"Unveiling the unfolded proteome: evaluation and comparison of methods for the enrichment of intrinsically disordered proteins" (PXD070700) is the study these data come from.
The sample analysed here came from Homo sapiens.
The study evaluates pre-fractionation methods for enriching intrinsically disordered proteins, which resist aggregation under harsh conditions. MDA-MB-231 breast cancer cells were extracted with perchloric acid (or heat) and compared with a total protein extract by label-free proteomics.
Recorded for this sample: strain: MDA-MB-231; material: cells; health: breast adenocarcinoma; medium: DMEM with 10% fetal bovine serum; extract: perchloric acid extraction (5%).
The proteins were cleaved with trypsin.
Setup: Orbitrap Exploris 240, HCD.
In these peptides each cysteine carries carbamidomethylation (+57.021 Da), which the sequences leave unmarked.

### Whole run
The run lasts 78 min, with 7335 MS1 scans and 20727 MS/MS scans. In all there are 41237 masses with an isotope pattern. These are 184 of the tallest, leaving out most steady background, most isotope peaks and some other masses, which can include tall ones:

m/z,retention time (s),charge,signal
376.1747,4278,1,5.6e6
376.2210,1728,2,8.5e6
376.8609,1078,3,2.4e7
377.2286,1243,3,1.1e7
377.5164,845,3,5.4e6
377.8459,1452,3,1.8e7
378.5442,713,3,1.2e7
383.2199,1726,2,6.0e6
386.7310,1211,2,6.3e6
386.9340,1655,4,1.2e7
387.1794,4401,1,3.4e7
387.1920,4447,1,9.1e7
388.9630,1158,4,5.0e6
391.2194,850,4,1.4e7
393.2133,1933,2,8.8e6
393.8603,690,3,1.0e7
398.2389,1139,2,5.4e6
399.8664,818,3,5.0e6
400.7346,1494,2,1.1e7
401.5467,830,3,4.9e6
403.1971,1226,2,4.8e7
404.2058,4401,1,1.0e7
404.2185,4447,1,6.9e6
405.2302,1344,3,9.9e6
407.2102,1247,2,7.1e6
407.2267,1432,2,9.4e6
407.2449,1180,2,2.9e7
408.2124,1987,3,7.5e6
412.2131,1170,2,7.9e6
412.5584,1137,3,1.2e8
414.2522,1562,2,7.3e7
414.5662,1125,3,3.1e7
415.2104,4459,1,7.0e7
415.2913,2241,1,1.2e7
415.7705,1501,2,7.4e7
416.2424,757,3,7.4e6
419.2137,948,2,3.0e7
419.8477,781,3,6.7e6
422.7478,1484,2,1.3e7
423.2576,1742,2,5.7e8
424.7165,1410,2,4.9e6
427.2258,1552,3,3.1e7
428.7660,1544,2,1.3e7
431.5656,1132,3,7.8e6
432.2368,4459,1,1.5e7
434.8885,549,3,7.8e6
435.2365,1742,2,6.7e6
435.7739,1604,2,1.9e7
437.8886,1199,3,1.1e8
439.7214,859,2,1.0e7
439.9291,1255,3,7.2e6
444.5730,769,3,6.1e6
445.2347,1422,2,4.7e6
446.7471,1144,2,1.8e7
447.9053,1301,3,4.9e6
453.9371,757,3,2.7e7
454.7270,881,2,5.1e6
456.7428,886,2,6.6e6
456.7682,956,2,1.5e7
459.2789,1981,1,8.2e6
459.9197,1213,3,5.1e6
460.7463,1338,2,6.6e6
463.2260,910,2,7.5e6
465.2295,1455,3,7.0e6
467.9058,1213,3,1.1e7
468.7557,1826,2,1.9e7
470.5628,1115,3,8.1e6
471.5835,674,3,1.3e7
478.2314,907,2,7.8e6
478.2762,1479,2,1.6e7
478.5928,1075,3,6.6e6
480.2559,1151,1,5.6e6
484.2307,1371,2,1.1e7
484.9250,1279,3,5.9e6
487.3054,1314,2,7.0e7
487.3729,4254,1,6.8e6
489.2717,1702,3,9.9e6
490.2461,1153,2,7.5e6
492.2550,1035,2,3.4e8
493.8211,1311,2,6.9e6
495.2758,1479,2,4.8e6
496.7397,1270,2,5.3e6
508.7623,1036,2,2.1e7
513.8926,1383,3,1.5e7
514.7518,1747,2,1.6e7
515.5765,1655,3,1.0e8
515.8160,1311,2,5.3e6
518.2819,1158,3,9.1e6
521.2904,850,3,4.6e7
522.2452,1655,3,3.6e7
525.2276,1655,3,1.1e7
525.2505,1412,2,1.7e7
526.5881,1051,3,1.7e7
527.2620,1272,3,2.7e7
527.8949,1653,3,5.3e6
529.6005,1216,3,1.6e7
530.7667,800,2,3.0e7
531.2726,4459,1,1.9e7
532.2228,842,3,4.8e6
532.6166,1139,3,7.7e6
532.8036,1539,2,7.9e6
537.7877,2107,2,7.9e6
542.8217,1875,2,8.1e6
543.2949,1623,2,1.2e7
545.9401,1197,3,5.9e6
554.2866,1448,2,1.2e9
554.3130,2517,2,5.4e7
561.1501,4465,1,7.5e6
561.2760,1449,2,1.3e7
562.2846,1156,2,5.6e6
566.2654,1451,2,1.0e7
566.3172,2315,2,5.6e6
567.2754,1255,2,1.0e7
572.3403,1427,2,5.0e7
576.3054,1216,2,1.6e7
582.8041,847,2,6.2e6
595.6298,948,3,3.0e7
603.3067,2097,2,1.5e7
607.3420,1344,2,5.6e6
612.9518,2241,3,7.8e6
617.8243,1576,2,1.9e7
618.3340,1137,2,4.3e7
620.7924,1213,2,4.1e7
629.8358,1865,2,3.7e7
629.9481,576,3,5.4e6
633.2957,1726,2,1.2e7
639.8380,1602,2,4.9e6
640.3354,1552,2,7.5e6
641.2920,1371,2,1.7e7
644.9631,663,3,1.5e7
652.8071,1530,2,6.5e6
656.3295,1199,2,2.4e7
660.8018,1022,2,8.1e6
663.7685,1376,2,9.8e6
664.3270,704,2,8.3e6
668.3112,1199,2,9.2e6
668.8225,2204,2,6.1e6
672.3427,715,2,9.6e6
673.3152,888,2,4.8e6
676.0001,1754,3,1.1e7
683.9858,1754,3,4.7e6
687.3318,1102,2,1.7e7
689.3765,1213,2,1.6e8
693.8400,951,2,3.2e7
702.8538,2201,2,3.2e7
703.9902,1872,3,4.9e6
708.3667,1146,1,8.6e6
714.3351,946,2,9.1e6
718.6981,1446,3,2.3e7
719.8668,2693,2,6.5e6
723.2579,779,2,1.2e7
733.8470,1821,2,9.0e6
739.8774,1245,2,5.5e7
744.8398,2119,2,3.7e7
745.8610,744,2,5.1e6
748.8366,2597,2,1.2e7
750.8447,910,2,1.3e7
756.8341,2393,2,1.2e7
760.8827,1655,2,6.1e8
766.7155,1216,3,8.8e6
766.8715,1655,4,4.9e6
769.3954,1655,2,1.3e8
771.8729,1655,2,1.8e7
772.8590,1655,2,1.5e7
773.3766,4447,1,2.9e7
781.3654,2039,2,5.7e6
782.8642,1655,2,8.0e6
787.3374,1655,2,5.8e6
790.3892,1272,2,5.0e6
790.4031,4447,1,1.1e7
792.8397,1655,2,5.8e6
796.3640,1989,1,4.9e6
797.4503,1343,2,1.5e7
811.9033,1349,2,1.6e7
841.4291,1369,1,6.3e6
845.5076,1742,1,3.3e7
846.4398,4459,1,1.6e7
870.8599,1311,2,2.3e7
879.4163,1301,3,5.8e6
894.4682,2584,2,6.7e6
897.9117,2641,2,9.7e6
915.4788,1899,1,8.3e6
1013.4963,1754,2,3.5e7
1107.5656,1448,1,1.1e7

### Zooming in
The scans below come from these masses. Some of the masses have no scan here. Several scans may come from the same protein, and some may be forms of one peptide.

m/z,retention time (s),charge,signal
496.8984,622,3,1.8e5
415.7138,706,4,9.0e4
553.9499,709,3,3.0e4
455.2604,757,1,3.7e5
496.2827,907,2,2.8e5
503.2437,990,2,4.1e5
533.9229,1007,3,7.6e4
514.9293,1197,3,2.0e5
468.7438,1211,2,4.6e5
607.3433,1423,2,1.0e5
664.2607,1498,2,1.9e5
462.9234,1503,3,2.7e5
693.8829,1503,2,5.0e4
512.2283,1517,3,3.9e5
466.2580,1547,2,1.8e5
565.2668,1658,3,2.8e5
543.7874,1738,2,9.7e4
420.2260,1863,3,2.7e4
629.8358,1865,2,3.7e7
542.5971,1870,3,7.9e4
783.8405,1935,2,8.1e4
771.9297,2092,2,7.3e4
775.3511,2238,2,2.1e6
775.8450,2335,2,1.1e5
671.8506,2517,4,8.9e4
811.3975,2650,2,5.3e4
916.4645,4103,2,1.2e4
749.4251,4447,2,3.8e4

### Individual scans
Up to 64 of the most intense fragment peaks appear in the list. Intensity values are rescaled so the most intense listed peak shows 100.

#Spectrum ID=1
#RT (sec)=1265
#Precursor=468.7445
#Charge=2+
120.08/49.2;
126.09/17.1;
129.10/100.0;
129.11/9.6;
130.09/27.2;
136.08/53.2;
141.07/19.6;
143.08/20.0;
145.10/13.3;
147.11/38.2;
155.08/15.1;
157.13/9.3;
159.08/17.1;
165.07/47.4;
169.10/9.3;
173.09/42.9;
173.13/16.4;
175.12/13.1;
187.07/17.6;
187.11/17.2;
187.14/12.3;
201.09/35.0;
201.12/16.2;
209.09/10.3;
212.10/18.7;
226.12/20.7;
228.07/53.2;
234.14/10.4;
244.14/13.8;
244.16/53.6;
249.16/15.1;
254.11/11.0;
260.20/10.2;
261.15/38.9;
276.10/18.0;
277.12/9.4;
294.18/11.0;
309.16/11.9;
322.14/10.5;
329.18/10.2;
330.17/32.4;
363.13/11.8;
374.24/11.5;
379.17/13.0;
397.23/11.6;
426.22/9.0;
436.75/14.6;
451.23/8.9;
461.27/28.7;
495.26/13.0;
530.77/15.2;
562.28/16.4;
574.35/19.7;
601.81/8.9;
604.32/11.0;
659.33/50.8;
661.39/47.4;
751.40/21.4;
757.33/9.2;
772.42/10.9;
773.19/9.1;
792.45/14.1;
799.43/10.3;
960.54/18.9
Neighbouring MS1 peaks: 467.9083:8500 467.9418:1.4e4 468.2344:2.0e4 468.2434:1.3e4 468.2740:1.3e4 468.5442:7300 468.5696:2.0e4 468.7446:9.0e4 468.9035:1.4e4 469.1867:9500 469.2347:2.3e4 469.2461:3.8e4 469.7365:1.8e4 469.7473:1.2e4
Sequence: M[Oxidation]QSLSLNK
Probability correct: 0.99
Next best: none
Marked peaks: y1-H2O at 129.10 | y6 at 661.39 | y2 at 261.15 | y1 at 147.11 | y4 at 461.27 | y1-NH3 at 130.09 | y5 at 574.35 | b2-CH4SO at 212.10 | b2 at 276.10 | p-CH4SO^2+ at 436.75 | b3 at 363.13 | y3 at 374.24 | y7-NH3 at 772.42

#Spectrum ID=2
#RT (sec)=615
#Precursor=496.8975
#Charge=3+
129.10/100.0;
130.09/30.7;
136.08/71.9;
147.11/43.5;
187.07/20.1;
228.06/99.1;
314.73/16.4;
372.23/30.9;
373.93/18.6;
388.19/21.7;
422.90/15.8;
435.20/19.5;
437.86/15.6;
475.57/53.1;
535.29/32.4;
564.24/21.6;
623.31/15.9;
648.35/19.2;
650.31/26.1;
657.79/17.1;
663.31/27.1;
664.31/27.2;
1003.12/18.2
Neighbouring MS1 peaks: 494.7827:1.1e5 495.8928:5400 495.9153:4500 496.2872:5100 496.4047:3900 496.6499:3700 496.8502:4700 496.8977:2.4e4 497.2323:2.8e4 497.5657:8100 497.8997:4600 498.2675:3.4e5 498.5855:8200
Sequence: YDREM[Oxidation]KDYGPAK
Probability correct: 0.98
Next best: none
Marked peaks: y1-H2O at 129.10 | immonium Y at 136.08 | p-CH4SO^3+ at 475.57 | y1 at 147.11 | y5 at 535.29 | y4 at 372.23 | y1-NH3 at 130.09 | y11^2+ at 663.31 | y6 at 650.31 | b4 at 564.24 | b3 at 435.20

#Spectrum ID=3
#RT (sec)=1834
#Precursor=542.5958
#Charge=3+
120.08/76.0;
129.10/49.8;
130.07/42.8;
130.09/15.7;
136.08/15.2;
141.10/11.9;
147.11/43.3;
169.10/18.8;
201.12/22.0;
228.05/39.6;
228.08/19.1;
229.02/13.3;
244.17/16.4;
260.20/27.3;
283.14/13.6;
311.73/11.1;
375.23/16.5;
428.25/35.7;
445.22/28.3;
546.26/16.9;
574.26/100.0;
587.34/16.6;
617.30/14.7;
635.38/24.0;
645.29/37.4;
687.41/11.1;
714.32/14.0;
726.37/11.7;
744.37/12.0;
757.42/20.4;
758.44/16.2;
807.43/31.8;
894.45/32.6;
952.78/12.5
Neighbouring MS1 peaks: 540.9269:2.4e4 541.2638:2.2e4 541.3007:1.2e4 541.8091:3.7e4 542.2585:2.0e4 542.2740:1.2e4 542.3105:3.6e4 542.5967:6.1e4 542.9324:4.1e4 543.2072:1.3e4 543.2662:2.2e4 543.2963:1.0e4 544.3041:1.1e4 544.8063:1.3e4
Sequence: RNSSEASSGDFLDLK
Probability correct: 0.99
Next best: none
Marked peaks: b5 at 574.26 | immonium F at 120.08 | y1-H2O at 129.10 | y1 at 147.11 | b6 at 645.29 | y8 at 894.45 | y7 at 807.43 | b4 at 445.22 | y2 at 260.20 | y5 at 635.38 | y3 at 375.23 | y1-NH3 at 130.09 | b7-H2O at 714.32

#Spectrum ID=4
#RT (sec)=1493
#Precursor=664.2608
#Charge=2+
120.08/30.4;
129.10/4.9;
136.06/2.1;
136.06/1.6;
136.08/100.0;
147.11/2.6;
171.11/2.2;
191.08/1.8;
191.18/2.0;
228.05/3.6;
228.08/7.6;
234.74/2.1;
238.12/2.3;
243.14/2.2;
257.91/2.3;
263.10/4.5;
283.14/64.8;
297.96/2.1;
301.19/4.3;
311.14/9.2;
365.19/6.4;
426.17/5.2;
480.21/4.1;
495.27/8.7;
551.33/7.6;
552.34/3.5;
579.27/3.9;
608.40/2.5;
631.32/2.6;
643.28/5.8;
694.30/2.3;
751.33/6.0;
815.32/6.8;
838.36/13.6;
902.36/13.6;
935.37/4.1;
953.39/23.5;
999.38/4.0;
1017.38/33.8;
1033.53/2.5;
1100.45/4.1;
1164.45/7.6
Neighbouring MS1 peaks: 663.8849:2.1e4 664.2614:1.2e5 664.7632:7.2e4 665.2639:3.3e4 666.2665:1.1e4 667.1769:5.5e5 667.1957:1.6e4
Sequence: YFDSGDYN[Deamidated]M[Oxidation]AK
Probability correct: 0.99
Next best: none
Marked peaks: immonium Y at 136.08 | a2 at 283.14 | y9 at 1017.38 | immonium F at 120.08 | y9-CH4SO at 953.39 | y8-CH4SO at 838.36 | y8 at 902.36 | b2 at 311.14 | y10 at 1164.45 | y7 at 815.32 | y3 at 365.19 | y5 at 643.28 | b3 at 426.17 | y1-H2O at 129.10 | FD internal at 263.10 | y3-CH4SO at 301.19 | y4 at 480.21 | y10-CH4SO at 1100.45 | y9-H2O at 999.38 | y1 at 147.11 | y6-CH4SO at 694.30

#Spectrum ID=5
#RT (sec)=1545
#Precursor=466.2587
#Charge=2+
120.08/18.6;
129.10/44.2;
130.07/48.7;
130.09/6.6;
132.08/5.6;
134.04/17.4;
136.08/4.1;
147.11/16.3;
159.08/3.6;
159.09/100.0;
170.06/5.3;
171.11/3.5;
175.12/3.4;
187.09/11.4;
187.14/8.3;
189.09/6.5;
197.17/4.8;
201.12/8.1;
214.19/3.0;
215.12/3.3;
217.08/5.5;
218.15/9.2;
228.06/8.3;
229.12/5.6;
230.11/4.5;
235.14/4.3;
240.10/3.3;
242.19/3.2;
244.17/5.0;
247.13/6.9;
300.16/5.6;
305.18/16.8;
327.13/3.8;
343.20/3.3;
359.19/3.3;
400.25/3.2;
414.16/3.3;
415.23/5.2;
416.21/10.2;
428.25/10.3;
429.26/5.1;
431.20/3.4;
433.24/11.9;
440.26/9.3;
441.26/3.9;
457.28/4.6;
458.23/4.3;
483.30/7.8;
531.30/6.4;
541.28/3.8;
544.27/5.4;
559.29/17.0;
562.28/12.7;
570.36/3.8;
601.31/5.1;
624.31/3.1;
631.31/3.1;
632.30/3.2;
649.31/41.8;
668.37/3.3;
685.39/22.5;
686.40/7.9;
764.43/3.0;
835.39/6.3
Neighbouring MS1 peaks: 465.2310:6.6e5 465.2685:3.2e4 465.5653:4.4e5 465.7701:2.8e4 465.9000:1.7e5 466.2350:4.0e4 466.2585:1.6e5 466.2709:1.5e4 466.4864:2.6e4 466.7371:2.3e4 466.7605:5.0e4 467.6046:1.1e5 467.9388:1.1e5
Sequence: KVTQLDLD
Probability correct: 0.65
Next best: none
Marked peaks: b6 at 685.39 | y1 at 134.04 | y2 at 247.13 | y2-H2O at 229.12 | b4 at 457.28 | b5 at 570.36 | b6^2+ at 343.20 | b6-NH3 at 668.37

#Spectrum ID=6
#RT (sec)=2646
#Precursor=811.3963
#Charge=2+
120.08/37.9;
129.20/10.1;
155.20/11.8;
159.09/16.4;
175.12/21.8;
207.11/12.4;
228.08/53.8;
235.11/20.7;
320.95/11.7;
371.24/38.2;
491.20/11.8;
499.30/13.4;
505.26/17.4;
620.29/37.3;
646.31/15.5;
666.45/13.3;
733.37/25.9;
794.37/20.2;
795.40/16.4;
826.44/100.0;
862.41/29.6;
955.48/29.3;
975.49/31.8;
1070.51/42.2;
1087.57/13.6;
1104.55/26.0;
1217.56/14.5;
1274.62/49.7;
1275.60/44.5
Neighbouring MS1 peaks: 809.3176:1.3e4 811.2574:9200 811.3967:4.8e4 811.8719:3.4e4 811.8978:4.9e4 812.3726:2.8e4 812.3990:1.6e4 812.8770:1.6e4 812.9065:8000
Sequence: FSLGFDEPTEQPVR
Probability correct: 0.99
Next best: none
Marked peaks: y7 at 826.44 | y11 at 1274.62 | y9 at 1070.51 | y3 at 371.24 | immonium F at 120.08 | y8 at 955.48 | y1 at 175.12 | b2 at 235.11 | y10 at 1217.56 | y4 at 499.30 | a2 at 207.11

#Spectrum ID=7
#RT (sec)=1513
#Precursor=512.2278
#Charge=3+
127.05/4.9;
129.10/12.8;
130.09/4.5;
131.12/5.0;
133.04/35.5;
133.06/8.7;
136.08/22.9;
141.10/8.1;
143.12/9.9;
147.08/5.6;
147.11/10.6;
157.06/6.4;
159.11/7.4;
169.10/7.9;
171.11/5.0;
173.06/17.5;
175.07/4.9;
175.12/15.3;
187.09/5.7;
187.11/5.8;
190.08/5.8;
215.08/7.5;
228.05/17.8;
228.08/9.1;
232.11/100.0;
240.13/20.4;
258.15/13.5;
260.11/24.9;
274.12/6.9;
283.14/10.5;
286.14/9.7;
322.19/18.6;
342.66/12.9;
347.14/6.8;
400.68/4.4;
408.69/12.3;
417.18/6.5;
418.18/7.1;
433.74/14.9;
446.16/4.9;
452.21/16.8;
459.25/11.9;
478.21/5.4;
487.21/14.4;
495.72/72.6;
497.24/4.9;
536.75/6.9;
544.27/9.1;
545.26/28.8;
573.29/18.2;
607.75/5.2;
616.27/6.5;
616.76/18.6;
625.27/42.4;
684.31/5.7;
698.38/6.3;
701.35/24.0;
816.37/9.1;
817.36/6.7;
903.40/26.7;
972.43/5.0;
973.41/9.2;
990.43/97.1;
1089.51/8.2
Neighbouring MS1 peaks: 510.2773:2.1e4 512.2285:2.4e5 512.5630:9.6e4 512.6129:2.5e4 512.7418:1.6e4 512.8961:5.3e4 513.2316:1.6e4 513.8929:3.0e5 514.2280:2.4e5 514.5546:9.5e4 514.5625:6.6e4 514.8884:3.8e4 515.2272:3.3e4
Sequence: N[Deamidated]GICVSSDQNHFR
Probability correct: 0.98
Next best: none
Marked peaks: CV-CO internal at 232.11 | y8 at 990.43 | y8^2+ at 495.72 | y10^2+ at 625.27 | immonium C(cam) at 133.04 | y9^2+ at 545.26 | y7 at 903.40 | CV internal at 260.11 | y5 at 701.35 | y10-NH3^2+ at 616.76 | y2 at 322.19 | y4 at 573.29 | b2 at 173.06 | y7^2+ at 452.21 | y1 at 175.12 | y8-NH3^2+ at 487.21 | a3 at 258.15 | y5-NH3^2+ at 342.66 | y6^2+ at 408.69 | y3 at 459.25 | GI-CO internal at 143.12 | b3 at 286.14 | y8-NH3 at 973.41 | y6 at 816.37 | y9 at 1089.51 | VS-H2O internal at 169.10 | VS-CO internal at 159.11 | IC internal at 274.12 | y9-NH3^2+ at 536.75 | CVS internal at 347.14 | y10^3+ at 417.18 | y10-H2O^2+ at 616.27 | SS-H2O internal at 157.06 | VS internal at 187.11 | y5-NH3 at 684.31 | SS-CO internal at 147.08 | GI internal at 171.11 | y8-H2O at 972.43 | SS internal at 175.07

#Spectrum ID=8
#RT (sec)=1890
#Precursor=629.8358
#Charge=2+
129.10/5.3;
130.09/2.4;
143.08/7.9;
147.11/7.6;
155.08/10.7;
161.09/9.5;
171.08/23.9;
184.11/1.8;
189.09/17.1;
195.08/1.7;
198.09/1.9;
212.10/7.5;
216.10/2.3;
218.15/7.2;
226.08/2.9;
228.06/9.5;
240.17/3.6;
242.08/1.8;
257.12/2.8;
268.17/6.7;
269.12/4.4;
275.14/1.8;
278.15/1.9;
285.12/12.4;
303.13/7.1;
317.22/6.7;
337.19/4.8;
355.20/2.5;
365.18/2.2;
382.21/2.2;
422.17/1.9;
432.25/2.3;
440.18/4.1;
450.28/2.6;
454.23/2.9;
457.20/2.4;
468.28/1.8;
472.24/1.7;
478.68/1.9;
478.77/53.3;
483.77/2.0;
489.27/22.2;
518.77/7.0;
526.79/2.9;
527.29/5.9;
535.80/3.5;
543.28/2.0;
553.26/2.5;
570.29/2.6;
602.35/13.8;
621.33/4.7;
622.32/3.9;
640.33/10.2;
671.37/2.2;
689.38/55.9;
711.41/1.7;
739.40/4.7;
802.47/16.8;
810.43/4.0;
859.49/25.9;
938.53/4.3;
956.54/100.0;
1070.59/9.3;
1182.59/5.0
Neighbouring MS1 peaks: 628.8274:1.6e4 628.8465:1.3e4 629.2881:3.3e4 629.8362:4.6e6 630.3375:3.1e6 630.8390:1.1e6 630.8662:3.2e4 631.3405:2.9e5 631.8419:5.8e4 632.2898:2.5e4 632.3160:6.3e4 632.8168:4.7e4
Sequence: STNPGISIGDVAK
Probability correct: 0.99
Next best: none
Marked peaks: y10 at 956.54 | y7 at 689.38 | y10^2+ at 478.77 | y9 at 859.49 | b2-H2O at 171.08 | y5 at 489.27 | b2 at 189.09 | y8 at 802.47 | y6 at 602.35 | b3-H2O at 285.12 | PG internal at 155.08 | a2 at 161.09 | y11 at 1070.59 | y1 at 147.11 | NP internal at 212.10 | y2 at 218.15 | b3 at 303.13 | y3 at 317.22 | PGI internal at 268.17 | y11-NH3^2+ at 527.29 | y1-H2O at 129.10 | NPG internal at 269.12 | y10-H2O at 938.53 | b5-NH3 at 440.18 | y11^2+ at 535.80 | y11-H2O^2+ at 526.79 | b6 at 570.29 | PGIS internal at 355.20 | b6-NH3 at 553.26 | y1-NH3 at 130.09 | b5 at 457.20 | TN internal at 216.10 | y4 at 432.25 | NPGI internal at 382.21 | y7-H2O at 671.37 | TN-H2O internal at 198.09 | a3 at 275.14 | NP-CO internal at 184.11 | PGISI internal at 468.28 | y5-NH3 at 472.24

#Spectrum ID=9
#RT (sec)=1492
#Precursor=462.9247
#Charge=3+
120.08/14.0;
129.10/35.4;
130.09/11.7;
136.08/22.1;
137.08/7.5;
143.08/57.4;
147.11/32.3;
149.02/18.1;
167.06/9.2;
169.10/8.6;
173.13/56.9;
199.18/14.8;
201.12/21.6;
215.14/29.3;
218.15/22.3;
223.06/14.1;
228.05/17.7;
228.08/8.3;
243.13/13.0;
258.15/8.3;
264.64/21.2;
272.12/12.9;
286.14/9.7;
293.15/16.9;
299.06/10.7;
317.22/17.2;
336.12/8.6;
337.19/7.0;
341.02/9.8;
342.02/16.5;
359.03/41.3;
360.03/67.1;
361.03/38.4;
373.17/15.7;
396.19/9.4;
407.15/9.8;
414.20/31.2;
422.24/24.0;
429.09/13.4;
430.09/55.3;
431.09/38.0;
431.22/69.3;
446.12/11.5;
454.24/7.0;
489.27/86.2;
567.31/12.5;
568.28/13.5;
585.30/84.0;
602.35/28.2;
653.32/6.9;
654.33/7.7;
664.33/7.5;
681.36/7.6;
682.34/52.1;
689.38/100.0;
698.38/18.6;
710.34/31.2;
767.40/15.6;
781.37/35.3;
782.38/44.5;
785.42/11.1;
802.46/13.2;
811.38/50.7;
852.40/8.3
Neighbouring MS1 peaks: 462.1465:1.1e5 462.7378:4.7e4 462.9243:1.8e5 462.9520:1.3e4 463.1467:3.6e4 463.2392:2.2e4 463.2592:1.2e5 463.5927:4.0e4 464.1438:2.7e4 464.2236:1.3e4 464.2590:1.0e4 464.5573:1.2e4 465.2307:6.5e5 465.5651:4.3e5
Relative to scan 8, this peptide measures about 128.10 Da heavier. The peaks in common include scan 8's y1, y2, y3, y5, y6, y7 and y8. Shifted by that mass: that scan's b3 to 431.22 (b4 here), b5 to 585.30 (b6 here), b6 to 698.38 (b7 here).
Sequence: KSTNPGISIGDVAK
Probability correct: 0.99
Next best: none
Marked peaks: y7 at 689.38 | y5 at 489.27 | b6 at 585.30 | b4 at 431.22 | y1-H2O at 129.10 | y1 at 147.11 | b4-NH3 at 414.20 | y6 at 602.35 | y2 at 218.15 | y2-NH3 at 201.12 | b5^2+ at 264.64 | b7 at 698.38 | y3 at 317.22 | b6^2+ at 293.15 | SIGD internal at 373.17 | b8-H2O at 767.40 | b6-NH3 at 568.28 | y8 at 802.46 | GDV internal at 272.12 | y1-NH3 at 130.09 | b8 at 785.42 | IGD internal at 286.14 | GIS internal at 258.15 | b7-NH3 at 681.36

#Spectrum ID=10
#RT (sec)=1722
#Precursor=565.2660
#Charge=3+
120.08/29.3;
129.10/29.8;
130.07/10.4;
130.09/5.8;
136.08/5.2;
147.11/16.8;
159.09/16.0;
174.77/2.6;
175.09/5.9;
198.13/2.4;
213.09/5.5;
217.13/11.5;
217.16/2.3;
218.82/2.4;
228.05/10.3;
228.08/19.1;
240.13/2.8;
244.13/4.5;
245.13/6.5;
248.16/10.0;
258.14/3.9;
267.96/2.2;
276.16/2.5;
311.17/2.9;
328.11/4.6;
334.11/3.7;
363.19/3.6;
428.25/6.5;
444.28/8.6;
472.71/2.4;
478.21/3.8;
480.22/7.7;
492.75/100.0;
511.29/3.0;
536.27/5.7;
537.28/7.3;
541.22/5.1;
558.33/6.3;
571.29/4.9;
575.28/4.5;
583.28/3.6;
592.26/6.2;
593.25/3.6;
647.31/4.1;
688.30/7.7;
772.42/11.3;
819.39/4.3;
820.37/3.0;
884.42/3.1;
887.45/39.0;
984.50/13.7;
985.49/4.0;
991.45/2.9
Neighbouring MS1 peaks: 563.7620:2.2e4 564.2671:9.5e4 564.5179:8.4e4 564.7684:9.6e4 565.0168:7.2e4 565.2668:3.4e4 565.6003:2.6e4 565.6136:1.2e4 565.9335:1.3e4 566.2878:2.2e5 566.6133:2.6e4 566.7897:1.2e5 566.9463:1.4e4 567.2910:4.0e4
Sequence: KLGEM[Oxidation]WNNLNDSEK
Probability correct: 0.90
Next best: none
Marked peaks: y1-H2O at 129.10 | y1 at 147.11 | immonium W at 159.09 | b4 at 428.25 | y5 at 592.26 | y1-NH3 at 130.09 | b5 at 575.28 | y7 at 819.39 | y2-H2O at 258.14 | y4 at 478.21 | y3 at 363.19 | b5-CH4SO at 511.29 | y2 at 276.16

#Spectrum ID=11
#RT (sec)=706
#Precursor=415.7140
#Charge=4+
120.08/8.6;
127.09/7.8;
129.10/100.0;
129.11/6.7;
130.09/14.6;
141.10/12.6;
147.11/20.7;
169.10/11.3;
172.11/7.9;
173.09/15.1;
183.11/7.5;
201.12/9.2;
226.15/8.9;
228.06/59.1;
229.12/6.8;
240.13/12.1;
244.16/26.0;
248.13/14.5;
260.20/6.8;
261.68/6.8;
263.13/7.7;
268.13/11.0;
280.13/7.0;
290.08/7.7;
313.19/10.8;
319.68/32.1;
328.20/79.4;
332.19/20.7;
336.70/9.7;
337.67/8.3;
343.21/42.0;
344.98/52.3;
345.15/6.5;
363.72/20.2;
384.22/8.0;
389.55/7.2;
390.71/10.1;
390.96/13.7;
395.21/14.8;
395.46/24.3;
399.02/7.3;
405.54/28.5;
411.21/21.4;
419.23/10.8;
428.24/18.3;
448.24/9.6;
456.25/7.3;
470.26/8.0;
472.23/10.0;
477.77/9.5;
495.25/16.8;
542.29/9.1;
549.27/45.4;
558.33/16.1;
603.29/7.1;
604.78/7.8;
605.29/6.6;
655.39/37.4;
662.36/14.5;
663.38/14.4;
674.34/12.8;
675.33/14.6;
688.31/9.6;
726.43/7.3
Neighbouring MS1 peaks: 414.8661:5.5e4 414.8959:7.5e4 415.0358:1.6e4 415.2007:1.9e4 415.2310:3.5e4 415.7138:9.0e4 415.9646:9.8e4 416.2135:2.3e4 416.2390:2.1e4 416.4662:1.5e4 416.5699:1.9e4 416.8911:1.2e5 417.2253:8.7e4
Sequence: EKTAM[Oxidation]EVEAPSKPAR
Probability correct: 0.99
Next best: none
Marked peaks: y6^2+ at 328.20 | y3 at 343.21 | y6 at 655.39 | y6-NH3^2+ at 319.68 | p-H2O^4+ at 411.21 | y7^2+ at 363.72 | y8^2+ at 428.24 | y5 at 558.33 | b2-H2O at 240.13 | y8-H2O^2+ at 419.23 | b13^3+ at 472.23 | b6-H2O at 688.31 | y9^2+ at 477.77 | y10^2+ at 542.29 | APSK internal at 384.22 | y3^2+ at 172.11 | y7 at 726.43 | b5-H2O^2+ at 280.13 | immonium R at 129.11

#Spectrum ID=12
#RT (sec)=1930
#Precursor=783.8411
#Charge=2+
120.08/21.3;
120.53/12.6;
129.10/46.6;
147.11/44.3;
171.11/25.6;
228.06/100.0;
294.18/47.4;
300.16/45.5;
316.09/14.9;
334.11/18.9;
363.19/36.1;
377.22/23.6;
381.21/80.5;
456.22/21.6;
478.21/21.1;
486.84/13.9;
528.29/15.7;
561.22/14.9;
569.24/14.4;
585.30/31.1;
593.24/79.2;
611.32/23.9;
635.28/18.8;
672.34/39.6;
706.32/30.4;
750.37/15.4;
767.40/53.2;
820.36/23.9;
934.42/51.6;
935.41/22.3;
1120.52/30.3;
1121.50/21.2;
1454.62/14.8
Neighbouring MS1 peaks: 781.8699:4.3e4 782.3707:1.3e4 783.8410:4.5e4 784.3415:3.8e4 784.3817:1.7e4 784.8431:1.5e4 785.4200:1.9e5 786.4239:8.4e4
Against scan 10, the neutral mass is about 127.11 Da lighter. The peaks in common include that scan's y1, y3 and y4.
Sequence: LGEM[Oxidation]WNNLN[Deamidated]DSEK
Probability correct: 0.95
Next best: none
Marked peaks: y5 at 593.24 | y8 at 934.42 | y1-H2O at 129.10 | b3 at 300.16 | y1 at 147.11 | y3 at 363.19 | y6 at 706.32 | b2 at 171.11 | y7 at 820.36 | y4 at 478.21 | GEM[Oxidation] internal at 334.11

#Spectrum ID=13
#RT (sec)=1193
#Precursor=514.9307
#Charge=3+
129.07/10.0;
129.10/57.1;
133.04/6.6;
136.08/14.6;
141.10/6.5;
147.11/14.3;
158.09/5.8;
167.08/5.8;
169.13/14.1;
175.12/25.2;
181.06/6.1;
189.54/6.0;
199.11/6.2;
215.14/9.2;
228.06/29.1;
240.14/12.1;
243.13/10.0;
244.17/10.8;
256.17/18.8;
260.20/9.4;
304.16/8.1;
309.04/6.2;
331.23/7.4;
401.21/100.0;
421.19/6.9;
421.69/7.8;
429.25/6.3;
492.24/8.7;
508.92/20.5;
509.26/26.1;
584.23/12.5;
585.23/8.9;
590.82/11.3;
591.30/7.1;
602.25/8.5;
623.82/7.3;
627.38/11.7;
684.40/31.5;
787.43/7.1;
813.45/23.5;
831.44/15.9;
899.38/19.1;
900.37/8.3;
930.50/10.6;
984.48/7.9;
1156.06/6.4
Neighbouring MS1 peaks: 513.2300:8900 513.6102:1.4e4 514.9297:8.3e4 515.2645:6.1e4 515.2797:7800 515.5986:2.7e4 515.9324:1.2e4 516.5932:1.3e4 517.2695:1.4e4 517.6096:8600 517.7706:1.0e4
Sequence: QDTQEKEGILPER
Probability correct: 0.99
Next best: none
Marked peaks: y3 at 401.21 | y6 at 684.40 | p-H2O^3+ M+1 at 509.26 | y1 at 175.12 | y7 at 813.45 | p-H2O^3+ at 508.92 | b8-NH3 at 899.38 | b5-H2O at 584.23 | y5 at 627.38 | y10-H2O^2+ at 590.82 | y2 at 304.16 | y10-NH3^2+ at 591.30 | b7-H2O^2+ at 421.19 | y1-NH3 at 158.09

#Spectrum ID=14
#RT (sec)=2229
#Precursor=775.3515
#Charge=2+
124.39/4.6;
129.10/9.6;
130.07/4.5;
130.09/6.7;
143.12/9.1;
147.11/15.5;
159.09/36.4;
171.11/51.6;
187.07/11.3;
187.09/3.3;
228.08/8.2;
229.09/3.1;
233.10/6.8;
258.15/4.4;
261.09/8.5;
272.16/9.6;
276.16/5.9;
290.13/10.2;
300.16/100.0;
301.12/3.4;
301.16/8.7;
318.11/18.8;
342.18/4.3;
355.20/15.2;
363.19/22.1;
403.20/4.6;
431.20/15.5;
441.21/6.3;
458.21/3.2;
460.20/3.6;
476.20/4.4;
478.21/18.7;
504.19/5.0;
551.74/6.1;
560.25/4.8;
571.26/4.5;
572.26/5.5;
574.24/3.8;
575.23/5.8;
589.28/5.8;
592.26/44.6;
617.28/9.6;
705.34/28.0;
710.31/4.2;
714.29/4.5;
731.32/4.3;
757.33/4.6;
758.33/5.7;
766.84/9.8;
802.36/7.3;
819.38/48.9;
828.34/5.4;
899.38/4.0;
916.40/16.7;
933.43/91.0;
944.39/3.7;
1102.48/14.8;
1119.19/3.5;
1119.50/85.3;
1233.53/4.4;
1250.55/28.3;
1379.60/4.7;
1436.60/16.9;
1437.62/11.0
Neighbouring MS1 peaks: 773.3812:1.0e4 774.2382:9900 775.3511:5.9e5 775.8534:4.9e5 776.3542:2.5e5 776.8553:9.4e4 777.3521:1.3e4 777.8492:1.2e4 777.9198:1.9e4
Compared with scan 12, this peptide measures about 16.98 Da lighter. The peaks in common include scan 12's b2, b3, y1, y3 and y4.
Sequence: LGEMWNNLNDSEK
Probability correct: 0.99
Next best: none
Marked peaks: b3 at 300.16 | y8 at 933.43 | y9 at 1119.50 | b2 at 171.11 | y7 at 819.38 | y5 at 592.26 | immonium W at 159.09 | y10 at 1250.55 | y6 at 705.34 | y3 at 363.19 | GEM internal at 318.11 | y4 at 478.21 | y12 at 1436.60 | y8-NH3 at 916.40 | b4 at 431.20 | y1 at 147.11 | y9-NH3 at 1102.48 | GE internal at 187.07 | p-NH3^2+ at 766.84 | y1-H2O at 129.10 | a3 at 272.16 | b5 at 617.28 | a2 at 143.12 | EM internal at 261.09 | y7-NH3 at 802.36 | EM-CO internal at 233.10 | y1-NH3 at 130.09 | y9-NH3^2+ at 551.74 | y2 at 276.16 | y5-NH3 at 575.23 | a5 at 589.28 | GEMW internal at 504.19 | y9^2+ at 560.25 | y11 at 1379.60 | a4 at 403.20 | b6-NH3 at 714.29 | y2-H2O at 258.15 | y10-NH3 at 1233.53 | NNL internal at 342.18 | b6 at 731.32 | y5-H2O at 574.24 | y8-H2O^2+ at 458.21 | NN internal at 229.09

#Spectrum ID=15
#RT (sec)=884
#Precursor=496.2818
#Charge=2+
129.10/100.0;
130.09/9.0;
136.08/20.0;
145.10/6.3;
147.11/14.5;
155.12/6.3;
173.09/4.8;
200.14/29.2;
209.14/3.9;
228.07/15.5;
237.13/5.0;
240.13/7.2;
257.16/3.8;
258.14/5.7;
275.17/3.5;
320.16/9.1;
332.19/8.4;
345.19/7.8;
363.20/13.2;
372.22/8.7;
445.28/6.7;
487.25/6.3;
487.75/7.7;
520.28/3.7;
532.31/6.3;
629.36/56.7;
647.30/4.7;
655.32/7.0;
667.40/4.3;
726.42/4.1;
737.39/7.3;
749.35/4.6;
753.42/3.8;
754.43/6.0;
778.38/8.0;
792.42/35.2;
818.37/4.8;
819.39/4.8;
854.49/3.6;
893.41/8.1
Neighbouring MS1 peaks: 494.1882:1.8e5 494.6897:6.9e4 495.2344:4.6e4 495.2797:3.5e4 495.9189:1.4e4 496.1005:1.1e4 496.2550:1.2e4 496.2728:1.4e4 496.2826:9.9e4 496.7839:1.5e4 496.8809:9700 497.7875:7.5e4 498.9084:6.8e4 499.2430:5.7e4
Sequence: AKYPSLGQK
Probability correct: 0.99
Next best: none
Marked peaks: y1-H2O at 129.10 | y6 at 629.36 | y7 at 792.42 | b2 at 200.14 | immonium Y at 136.08 | y1 at 147.11 | b3 at 363.20 | y1-NH3 at 130.09 | y3 at 332.19 | b3-H2O at 345.19 | y4 at 445.28 | y5 at 532.31 | y2-NH3 at 258.14 | y2-H2O at 257.16 | y2 at 275.17

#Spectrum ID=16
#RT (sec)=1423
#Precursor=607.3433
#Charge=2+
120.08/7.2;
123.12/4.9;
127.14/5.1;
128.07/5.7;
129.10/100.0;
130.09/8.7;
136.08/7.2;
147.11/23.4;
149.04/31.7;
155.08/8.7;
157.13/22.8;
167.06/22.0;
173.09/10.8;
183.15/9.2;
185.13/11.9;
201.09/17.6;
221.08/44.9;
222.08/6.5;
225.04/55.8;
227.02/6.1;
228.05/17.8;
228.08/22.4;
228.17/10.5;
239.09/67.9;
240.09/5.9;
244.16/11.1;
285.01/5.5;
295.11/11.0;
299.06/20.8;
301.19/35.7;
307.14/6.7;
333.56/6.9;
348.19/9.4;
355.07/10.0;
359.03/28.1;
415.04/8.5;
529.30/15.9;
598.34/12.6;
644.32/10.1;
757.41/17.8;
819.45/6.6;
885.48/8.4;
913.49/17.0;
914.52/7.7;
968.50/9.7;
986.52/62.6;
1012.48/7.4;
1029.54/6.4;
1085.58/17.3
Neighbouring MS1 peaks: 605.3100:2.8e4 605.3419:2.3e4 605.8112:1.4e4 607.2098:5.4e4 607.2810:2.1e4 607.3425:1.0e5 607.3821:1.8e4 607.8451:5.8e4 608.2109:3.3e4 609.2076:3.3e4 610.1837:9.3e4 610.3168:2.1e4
Sequence: KVTQLDLDGPK
Probability correct: 0.99
Next best: none
Marked peaks: y1-H2O at 129.10 | y9 at 986.52 | y3 at 301.19 | y1 at 147.11 | y7 at 757.41 | y10 at 1085.58 | b8 at 913.49 | y5 at 529.30 | p-H2O^2+ at 598.34 | y2 at 244.16 | b2 at 228.17 | y6 at 644.32 | y9-H2O at 968.50 | y1-NH3 at 130.09 | y8 at 885.48

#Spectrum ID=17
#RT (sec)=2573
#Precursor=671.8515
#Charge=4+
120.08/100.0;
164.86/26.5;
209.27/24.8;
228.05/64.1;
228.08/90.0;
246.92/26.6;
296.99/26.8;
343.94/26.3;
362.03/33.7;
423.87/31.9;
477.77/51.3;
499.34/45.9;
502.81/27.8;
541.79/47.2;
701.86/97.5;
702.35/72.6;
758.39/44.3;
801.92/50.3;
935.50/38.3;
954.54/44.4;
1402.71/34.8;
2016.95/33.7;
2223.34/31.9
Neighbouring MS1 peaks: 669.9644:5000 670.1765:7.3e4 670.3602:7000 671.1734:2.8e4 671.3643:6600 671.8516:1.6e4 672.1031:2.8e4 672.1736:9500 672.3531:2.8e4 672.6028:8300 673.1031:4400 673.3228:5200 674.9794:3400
Sequence: VLRPPGGGSNFSLGFDEPTEQPVRK
Probability correct: 0.90
Next best: none
Marked peaks: immonium F at 120.08 | y12^2+ at 701.86 | y8^2+ at 477.77 | y14^2+ at 801.92 | b11^2+ at 541.79 | y4 at 499.34 | y8 at 954.54 | y13^2+ at 758.39 | b10 at 935.50 | y12 at 1402.71

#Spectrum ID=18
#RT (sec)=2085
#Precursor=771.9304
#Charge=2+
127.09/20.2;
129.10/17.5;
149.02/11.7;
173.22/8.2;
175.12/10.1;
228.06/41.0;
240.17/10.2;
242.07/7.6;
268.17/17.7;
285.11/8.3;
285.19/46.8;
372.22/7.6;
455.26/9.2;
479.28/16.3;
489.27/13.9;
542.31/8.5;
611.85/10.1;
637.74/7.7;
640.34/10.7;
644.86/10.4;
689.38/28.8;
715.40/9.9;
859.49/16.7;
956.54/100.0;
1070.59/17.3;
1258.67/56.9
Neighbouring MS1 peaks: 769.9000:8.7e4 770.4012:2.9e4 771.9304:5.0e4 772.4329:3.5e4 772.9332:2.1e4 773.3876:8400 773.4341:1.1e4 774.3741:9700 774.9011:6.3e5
Relative to scan 8, the neutral mass is about 284.19 Da heavier. Recurring here: that scan's y5, y7, y9, y10 and y11.
Sequence: IK[Carbamyl]STNPGISIGDVAK
Probability correct: 0.90
Next best: none
Marked peaks: y10 at 956.54 | y13 at 1258.67 | b2 at 285.19 | y7 at 689.38 | b2-NH3 at 268.17 | y1-H2O at 129.10 | y11 at 1070.59 | y9 at 859.49 | y5 at 489.27 | y14^2+ at 715.40 | b4-H2O at 455.26 | b3 at 372.22

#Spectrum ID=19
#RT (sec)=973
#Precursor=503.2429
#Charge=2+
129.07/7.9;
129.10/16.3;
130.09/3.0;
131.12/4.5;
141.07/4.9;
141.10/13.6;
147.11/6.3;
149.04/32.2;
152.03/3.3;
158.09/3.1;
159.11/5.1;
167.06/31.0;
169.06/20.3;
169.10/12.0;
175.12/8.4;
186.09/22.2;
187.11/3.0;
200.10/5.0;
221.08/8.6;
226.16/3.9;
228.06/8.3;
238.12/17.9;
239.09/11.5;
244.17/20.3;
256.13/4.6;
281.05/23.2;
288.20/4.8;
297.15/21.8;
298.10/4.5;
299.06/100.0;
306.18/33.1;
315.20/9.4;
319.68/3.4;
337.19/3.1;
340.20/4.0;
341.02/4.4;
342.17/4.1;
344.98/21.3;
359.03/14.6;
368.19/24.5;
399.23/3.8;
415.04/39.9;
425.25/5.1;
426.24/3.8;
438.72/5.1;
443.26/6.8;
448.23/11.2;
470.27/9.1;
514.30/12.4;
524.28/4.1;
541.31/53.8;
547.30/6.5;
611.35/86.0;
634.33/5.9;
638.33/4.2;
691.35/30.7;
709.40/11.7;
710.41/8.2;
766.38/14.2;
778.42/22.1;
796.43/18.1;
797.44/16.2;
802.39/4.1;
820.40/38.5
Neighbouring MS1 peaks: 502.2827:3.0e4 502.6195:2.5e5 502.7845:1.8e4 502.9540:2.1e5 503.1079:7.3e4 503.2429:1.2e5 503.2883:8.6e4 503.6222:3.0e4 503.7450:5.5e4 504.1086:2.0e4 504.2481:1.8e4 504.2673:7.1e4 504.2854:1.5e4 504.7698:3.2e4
Sequence: GQEGSVCLR
Probability correct: 0.99
Next best: none
Marked peaks: y7 at 820.40 | y6 at 691.35 | b2 at 186.09 | b2-NH3 at 169.06 | y3 at 448.23 | y1 at 175.12 | y4 at 547.30 | y5 at 634.33 | y2 at 288.20 | b3-NH3 at 298.10 | y7-H2O at 802.39 | a2 at 158.09

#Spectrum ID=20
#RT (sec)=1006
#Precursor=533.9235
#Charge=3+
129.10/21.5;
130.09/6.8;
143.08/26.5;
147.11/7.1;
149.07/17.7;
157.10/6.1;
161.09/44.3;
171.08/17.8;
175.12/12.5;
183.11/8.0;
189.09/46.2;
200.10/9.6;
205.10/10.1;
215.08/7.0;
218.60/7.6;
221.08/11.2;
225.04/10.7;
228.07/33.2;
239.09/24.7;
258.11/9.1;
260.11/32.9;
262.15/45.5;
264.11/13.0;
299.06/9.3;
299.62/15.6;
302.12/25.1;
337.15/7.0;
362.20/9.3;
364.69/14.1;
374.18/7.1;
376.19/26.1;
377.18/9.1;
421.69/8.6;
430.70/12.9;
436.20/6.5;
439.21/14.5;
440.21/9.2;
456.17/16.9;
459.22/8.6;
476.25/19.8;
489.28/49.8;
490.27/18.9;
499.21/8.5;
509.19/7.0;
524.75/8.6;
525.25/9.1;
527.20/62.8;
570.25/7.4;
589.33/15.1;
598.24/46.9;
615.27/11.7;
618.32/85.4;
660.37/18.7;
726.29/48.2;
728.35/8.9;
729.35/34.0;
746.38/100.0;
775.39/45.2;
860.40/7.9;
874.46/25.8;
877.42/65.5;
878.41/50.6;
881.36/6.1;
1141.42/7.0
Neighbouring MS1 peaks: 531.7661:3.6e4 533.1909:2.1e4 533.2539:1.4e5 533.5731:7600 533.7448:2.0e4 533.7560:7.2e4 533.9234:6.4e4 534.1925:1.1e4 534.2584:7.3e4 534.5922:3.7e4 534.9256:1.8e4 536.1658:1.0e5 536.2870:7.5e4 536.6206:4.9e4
Sequence: HGTCAAQVDALNSQK
Probability correct: 0.99
Next best: none
Marked peaks: b5 at 527.20 | b7 at 726.29 | b6 at 598.24 | y7 at 775.39 | y8 at 874.46 | y1-H2O at 129.10 | y4 at 476.25 | y6 at 660.37 | b4 at 456.17 | b6^2+ at 299.62 | y5 at 589.33 | b5^2+ at 264.11 | y3 at 362.20 | y4-NH3 at 459.22 | a5 at 499.21 | a6 at 570.25 | y1 at 147.11 | b5-H2O at 509.19 | y1-NH3 at 130.09
Likely also present: STMQELNSR [z=2] - y1 at 175.12 | b2 at 189.09 | y2 at 262.15 | y4 at 489.28 | y5 at 618.32 | y6 at 746.38 | y7 at 877.42

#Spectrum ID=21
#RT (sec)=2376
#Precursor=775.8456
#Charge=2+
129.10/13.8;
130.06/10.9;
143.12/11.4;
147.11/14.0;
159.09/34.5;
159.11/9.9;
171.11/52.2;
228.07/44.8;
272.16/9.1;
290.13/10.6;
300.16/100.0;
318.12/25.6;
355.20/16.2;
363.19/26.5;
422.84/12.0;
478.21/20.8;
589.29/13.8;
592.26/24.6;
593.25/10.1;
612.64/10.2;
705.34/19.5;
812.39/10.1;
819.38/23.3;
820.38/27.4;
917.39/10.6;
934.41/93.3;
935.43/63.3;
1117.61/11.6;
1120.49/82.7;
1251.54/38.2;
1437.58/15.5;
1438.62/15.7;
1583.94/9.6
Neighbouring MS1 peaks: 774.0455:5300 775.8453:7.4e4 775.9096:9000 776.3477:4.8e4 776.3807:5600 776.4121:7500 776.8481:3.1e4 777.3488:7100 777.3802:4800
Relative to scan 14, this peptide measures about 0.99 Da heavier. Shared peaks include scan 14's b2, b3, y1, y3, y5, y6 and y7. Moved by the same mass: scan 14's y8 to 934.41, y9 to 1120.49, y10 to 1251.54, y12 to 1437.58.
Sequence: LGEMWN[Deamidated]NLNDSEK
Probability correct: 0.65
Next best: LGEMWNN[Deamidated]LNDSEK (0.30)
Marked peaks for the leading candidate: b3 at 300.16 | y8 at 934.41 | y9 at 1120.49 | b2 at 171.11 | y10 at 1251.54 | immonium W at 159.09 | y3 at 363.19 | y5 at 592.26 | y7 at 819.38 | y6 at 705.34 | y12 at 1437.58 | y1 at 147.11 | y1-H2O at 129.10 | a2 at 143.12 | y8-NH3 at 917.39 | a3 at 272.16

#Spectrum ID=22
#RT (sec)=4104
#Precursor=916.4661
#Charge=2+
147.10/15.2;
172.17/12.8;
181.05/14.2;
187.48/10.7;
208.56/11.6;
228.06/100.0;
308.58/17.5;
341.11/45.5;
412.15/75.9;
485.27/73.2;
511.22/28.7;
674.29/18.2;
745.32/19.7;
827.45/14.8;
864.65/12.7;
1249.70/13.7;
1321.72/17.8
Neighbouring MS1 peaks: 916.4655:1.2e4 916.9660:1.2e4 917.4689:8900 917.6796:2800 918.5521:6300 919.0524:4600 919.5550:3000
Sequence: EN[Ammonia-loss]NAVYAFLGLTAPPGSK
Probability correct: 0.20
Next best: ENN[Ammonia-loss]AVYAFLGLTAPPGSK (0.20)
Marked peaks for the leading candidate: b4 at 412.15 | y5 at 485.27 | b3 at 341.11 | b5 at 511.22 | b7 at 745.32 | b6 at 674.29 | y13 at 1321.72 | y9 at 827.45

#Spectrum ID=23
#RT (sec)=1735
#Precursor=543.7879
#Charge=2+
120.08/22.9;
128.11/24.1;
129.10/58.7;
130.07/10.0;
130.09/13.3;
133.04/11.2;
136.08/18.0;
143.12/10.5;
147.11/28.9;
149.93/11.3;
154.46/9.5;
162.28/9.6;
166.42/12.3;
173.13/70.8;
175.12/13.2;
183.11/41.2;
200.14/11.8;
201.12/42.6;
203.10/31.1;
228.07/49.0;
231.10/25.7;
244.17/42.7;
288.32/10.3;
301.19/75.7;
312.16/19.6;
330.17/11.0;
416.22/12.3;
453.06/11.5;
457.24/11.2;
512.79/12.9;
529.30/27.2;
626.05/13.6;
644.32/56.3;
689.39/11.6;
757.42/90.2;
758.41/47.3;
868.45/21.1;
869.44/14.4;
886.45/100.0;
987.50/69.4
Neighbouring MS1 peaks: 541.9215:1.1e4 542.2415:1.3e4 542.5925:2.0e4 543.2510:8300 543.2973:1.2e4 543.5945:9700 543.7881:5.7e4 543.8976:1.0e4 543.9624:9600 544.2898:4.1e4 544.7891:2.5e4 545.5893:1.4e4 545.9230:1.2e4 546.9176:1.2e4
Against scan 16, this peptide measures about 127.11 Da lighter. The peaks in common include that scan's y1, y2, y3, y5, y6 and y7.
Sequence: VTQ[Deamidated]LDLDGPK
Probability correct: 0.99
Next best: none
Marked peaks: y8 at 886.45 | y7 at 757.42 | y3 at 301.19 | a2 at 173.13 | y9 at 987.50 | y1-H2O at 129.10 | y6 at 644.32 | y2 at 244.17 | b2 at 201.12 | b2-H2O at 183.11 | TQ[Deamidated]-CO internal at 203.10 | y1 at 147.11 | y5 at 529.30 | TQ[Deamidated] internal at 231.10 | y8-H2O at 868.45 | b3-H2O at 312.16 | y8-NH3 at 869.44 | y1-NH3 at 130.09 | y4 at 416.22 | b3 at 330.17

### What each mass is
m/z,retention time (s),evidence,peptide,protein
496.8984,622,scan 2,YDREM[Oxidation]KDYGPAK,HMGB3
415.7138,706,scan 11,EKTAM[Oxidation]EVEAPSKPAR,C11orf98
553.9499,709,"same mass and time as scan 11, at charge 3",EKTAM[Oxidation]EVEAPSKPAR,C11orf98
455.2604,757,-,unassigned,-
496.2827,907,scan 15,AKYPSLGQK,ENSA
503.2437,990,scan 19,GQEGSVCLR,DKK1
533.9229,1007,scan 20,HGTCAAQVDALNSQK,RNASET2
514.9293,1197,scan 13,QDTQEKEGILPER,ENSA
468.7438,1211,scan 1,M[Oxidation]QSLSLNK,PDAP1
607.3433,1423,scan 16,KVTQLDLDGPK,PDAP1
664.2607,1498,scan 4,YFDSGDYN[Deamidated]M[Oxidation]AK,ENSA (or a close relative)
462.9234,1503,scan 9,KSTNPGISIGDVAK,HMGB3
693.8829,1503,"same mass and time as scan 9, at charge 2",KSTNPGISIGDVAK,HMGB3
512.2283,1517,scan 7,N[Deamidated]GICVSSDQNHFR,DKK1
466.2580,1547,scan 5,KVTQLDLD (uncertain),"PDAP1, if the peptide is right"
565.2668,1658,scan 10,KLGEM[Oxidation]WNNLNDSEK,HMGB3
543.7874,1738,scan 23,VTQ[Deamidated]LDLDGPK,PDAP1
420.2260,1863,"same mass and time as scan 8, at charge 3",STNPGISIGDVAK,HMGB3
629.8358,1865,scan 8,STNPGISIGDVAK,HMGB3
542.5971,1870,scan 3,RNSSEASSGDFLDLK,JPT1
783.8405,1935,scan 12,LGEM[Oxidation]WNNLN[Deamidated]DSEK,HMGB3
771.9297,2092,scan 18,IK[Carbamyl]STNPGISIGDVAK,HMGB3
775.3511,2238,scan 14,LGEMWNNLNDSEK,HMGB3
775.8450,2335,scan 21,LGEMWN[Deamidated]NLNDSEK (site uncertain),HMGB3
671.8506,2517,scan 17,VLRPPGGGSNFSLGFDEPTEQPVRK,JPT1
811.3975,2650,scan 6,FSLGFDEPTEQPVR,JPT1
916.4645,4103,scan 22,EN[Ammonia-loss]NAVYAFLGLTAPPGSK (only a guess),"SH3BGRL, if the peptide is right"
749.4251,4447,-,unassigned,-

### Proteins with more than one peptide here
- Scans 1, 16 and 23: 3 peptides of 28 kDa heat- and acid-stable phosphoprotein (PDAP1, Q13442). These scans cover residues 95-105 and 174-181 of its 181 residues. Scan 5 may belong here too.
- Scans 2, 8, 9, 10, 12, 14, 18 and 21: 6 peptides of High mobility group protein B3 (HMGB3, O15347). These scans cover residues 71-82 and 111-139 of its 200 residues.
- Scans 3, 6 and 17: 3 peptides of Jupiter microtubule associated homolog 1 (JPT1, Q9UK76). These scans cover residues 20-44 and 85-99 of its 154 residues.
- Scans 4, 13 and 15: 3 peptides of Alpha-endosulfine (ENSA, O43768). These scans cover residues 19-31, 39-47 and 64-74 of its 121 residues. 1 of the peptides could also come from a close relative.
- Scans 7 and 19: 2 peptides of Dickkopf-related protein 1 (DKK1, O94907). These scans cover residues 135-147 and 183-191 of its 266 residues.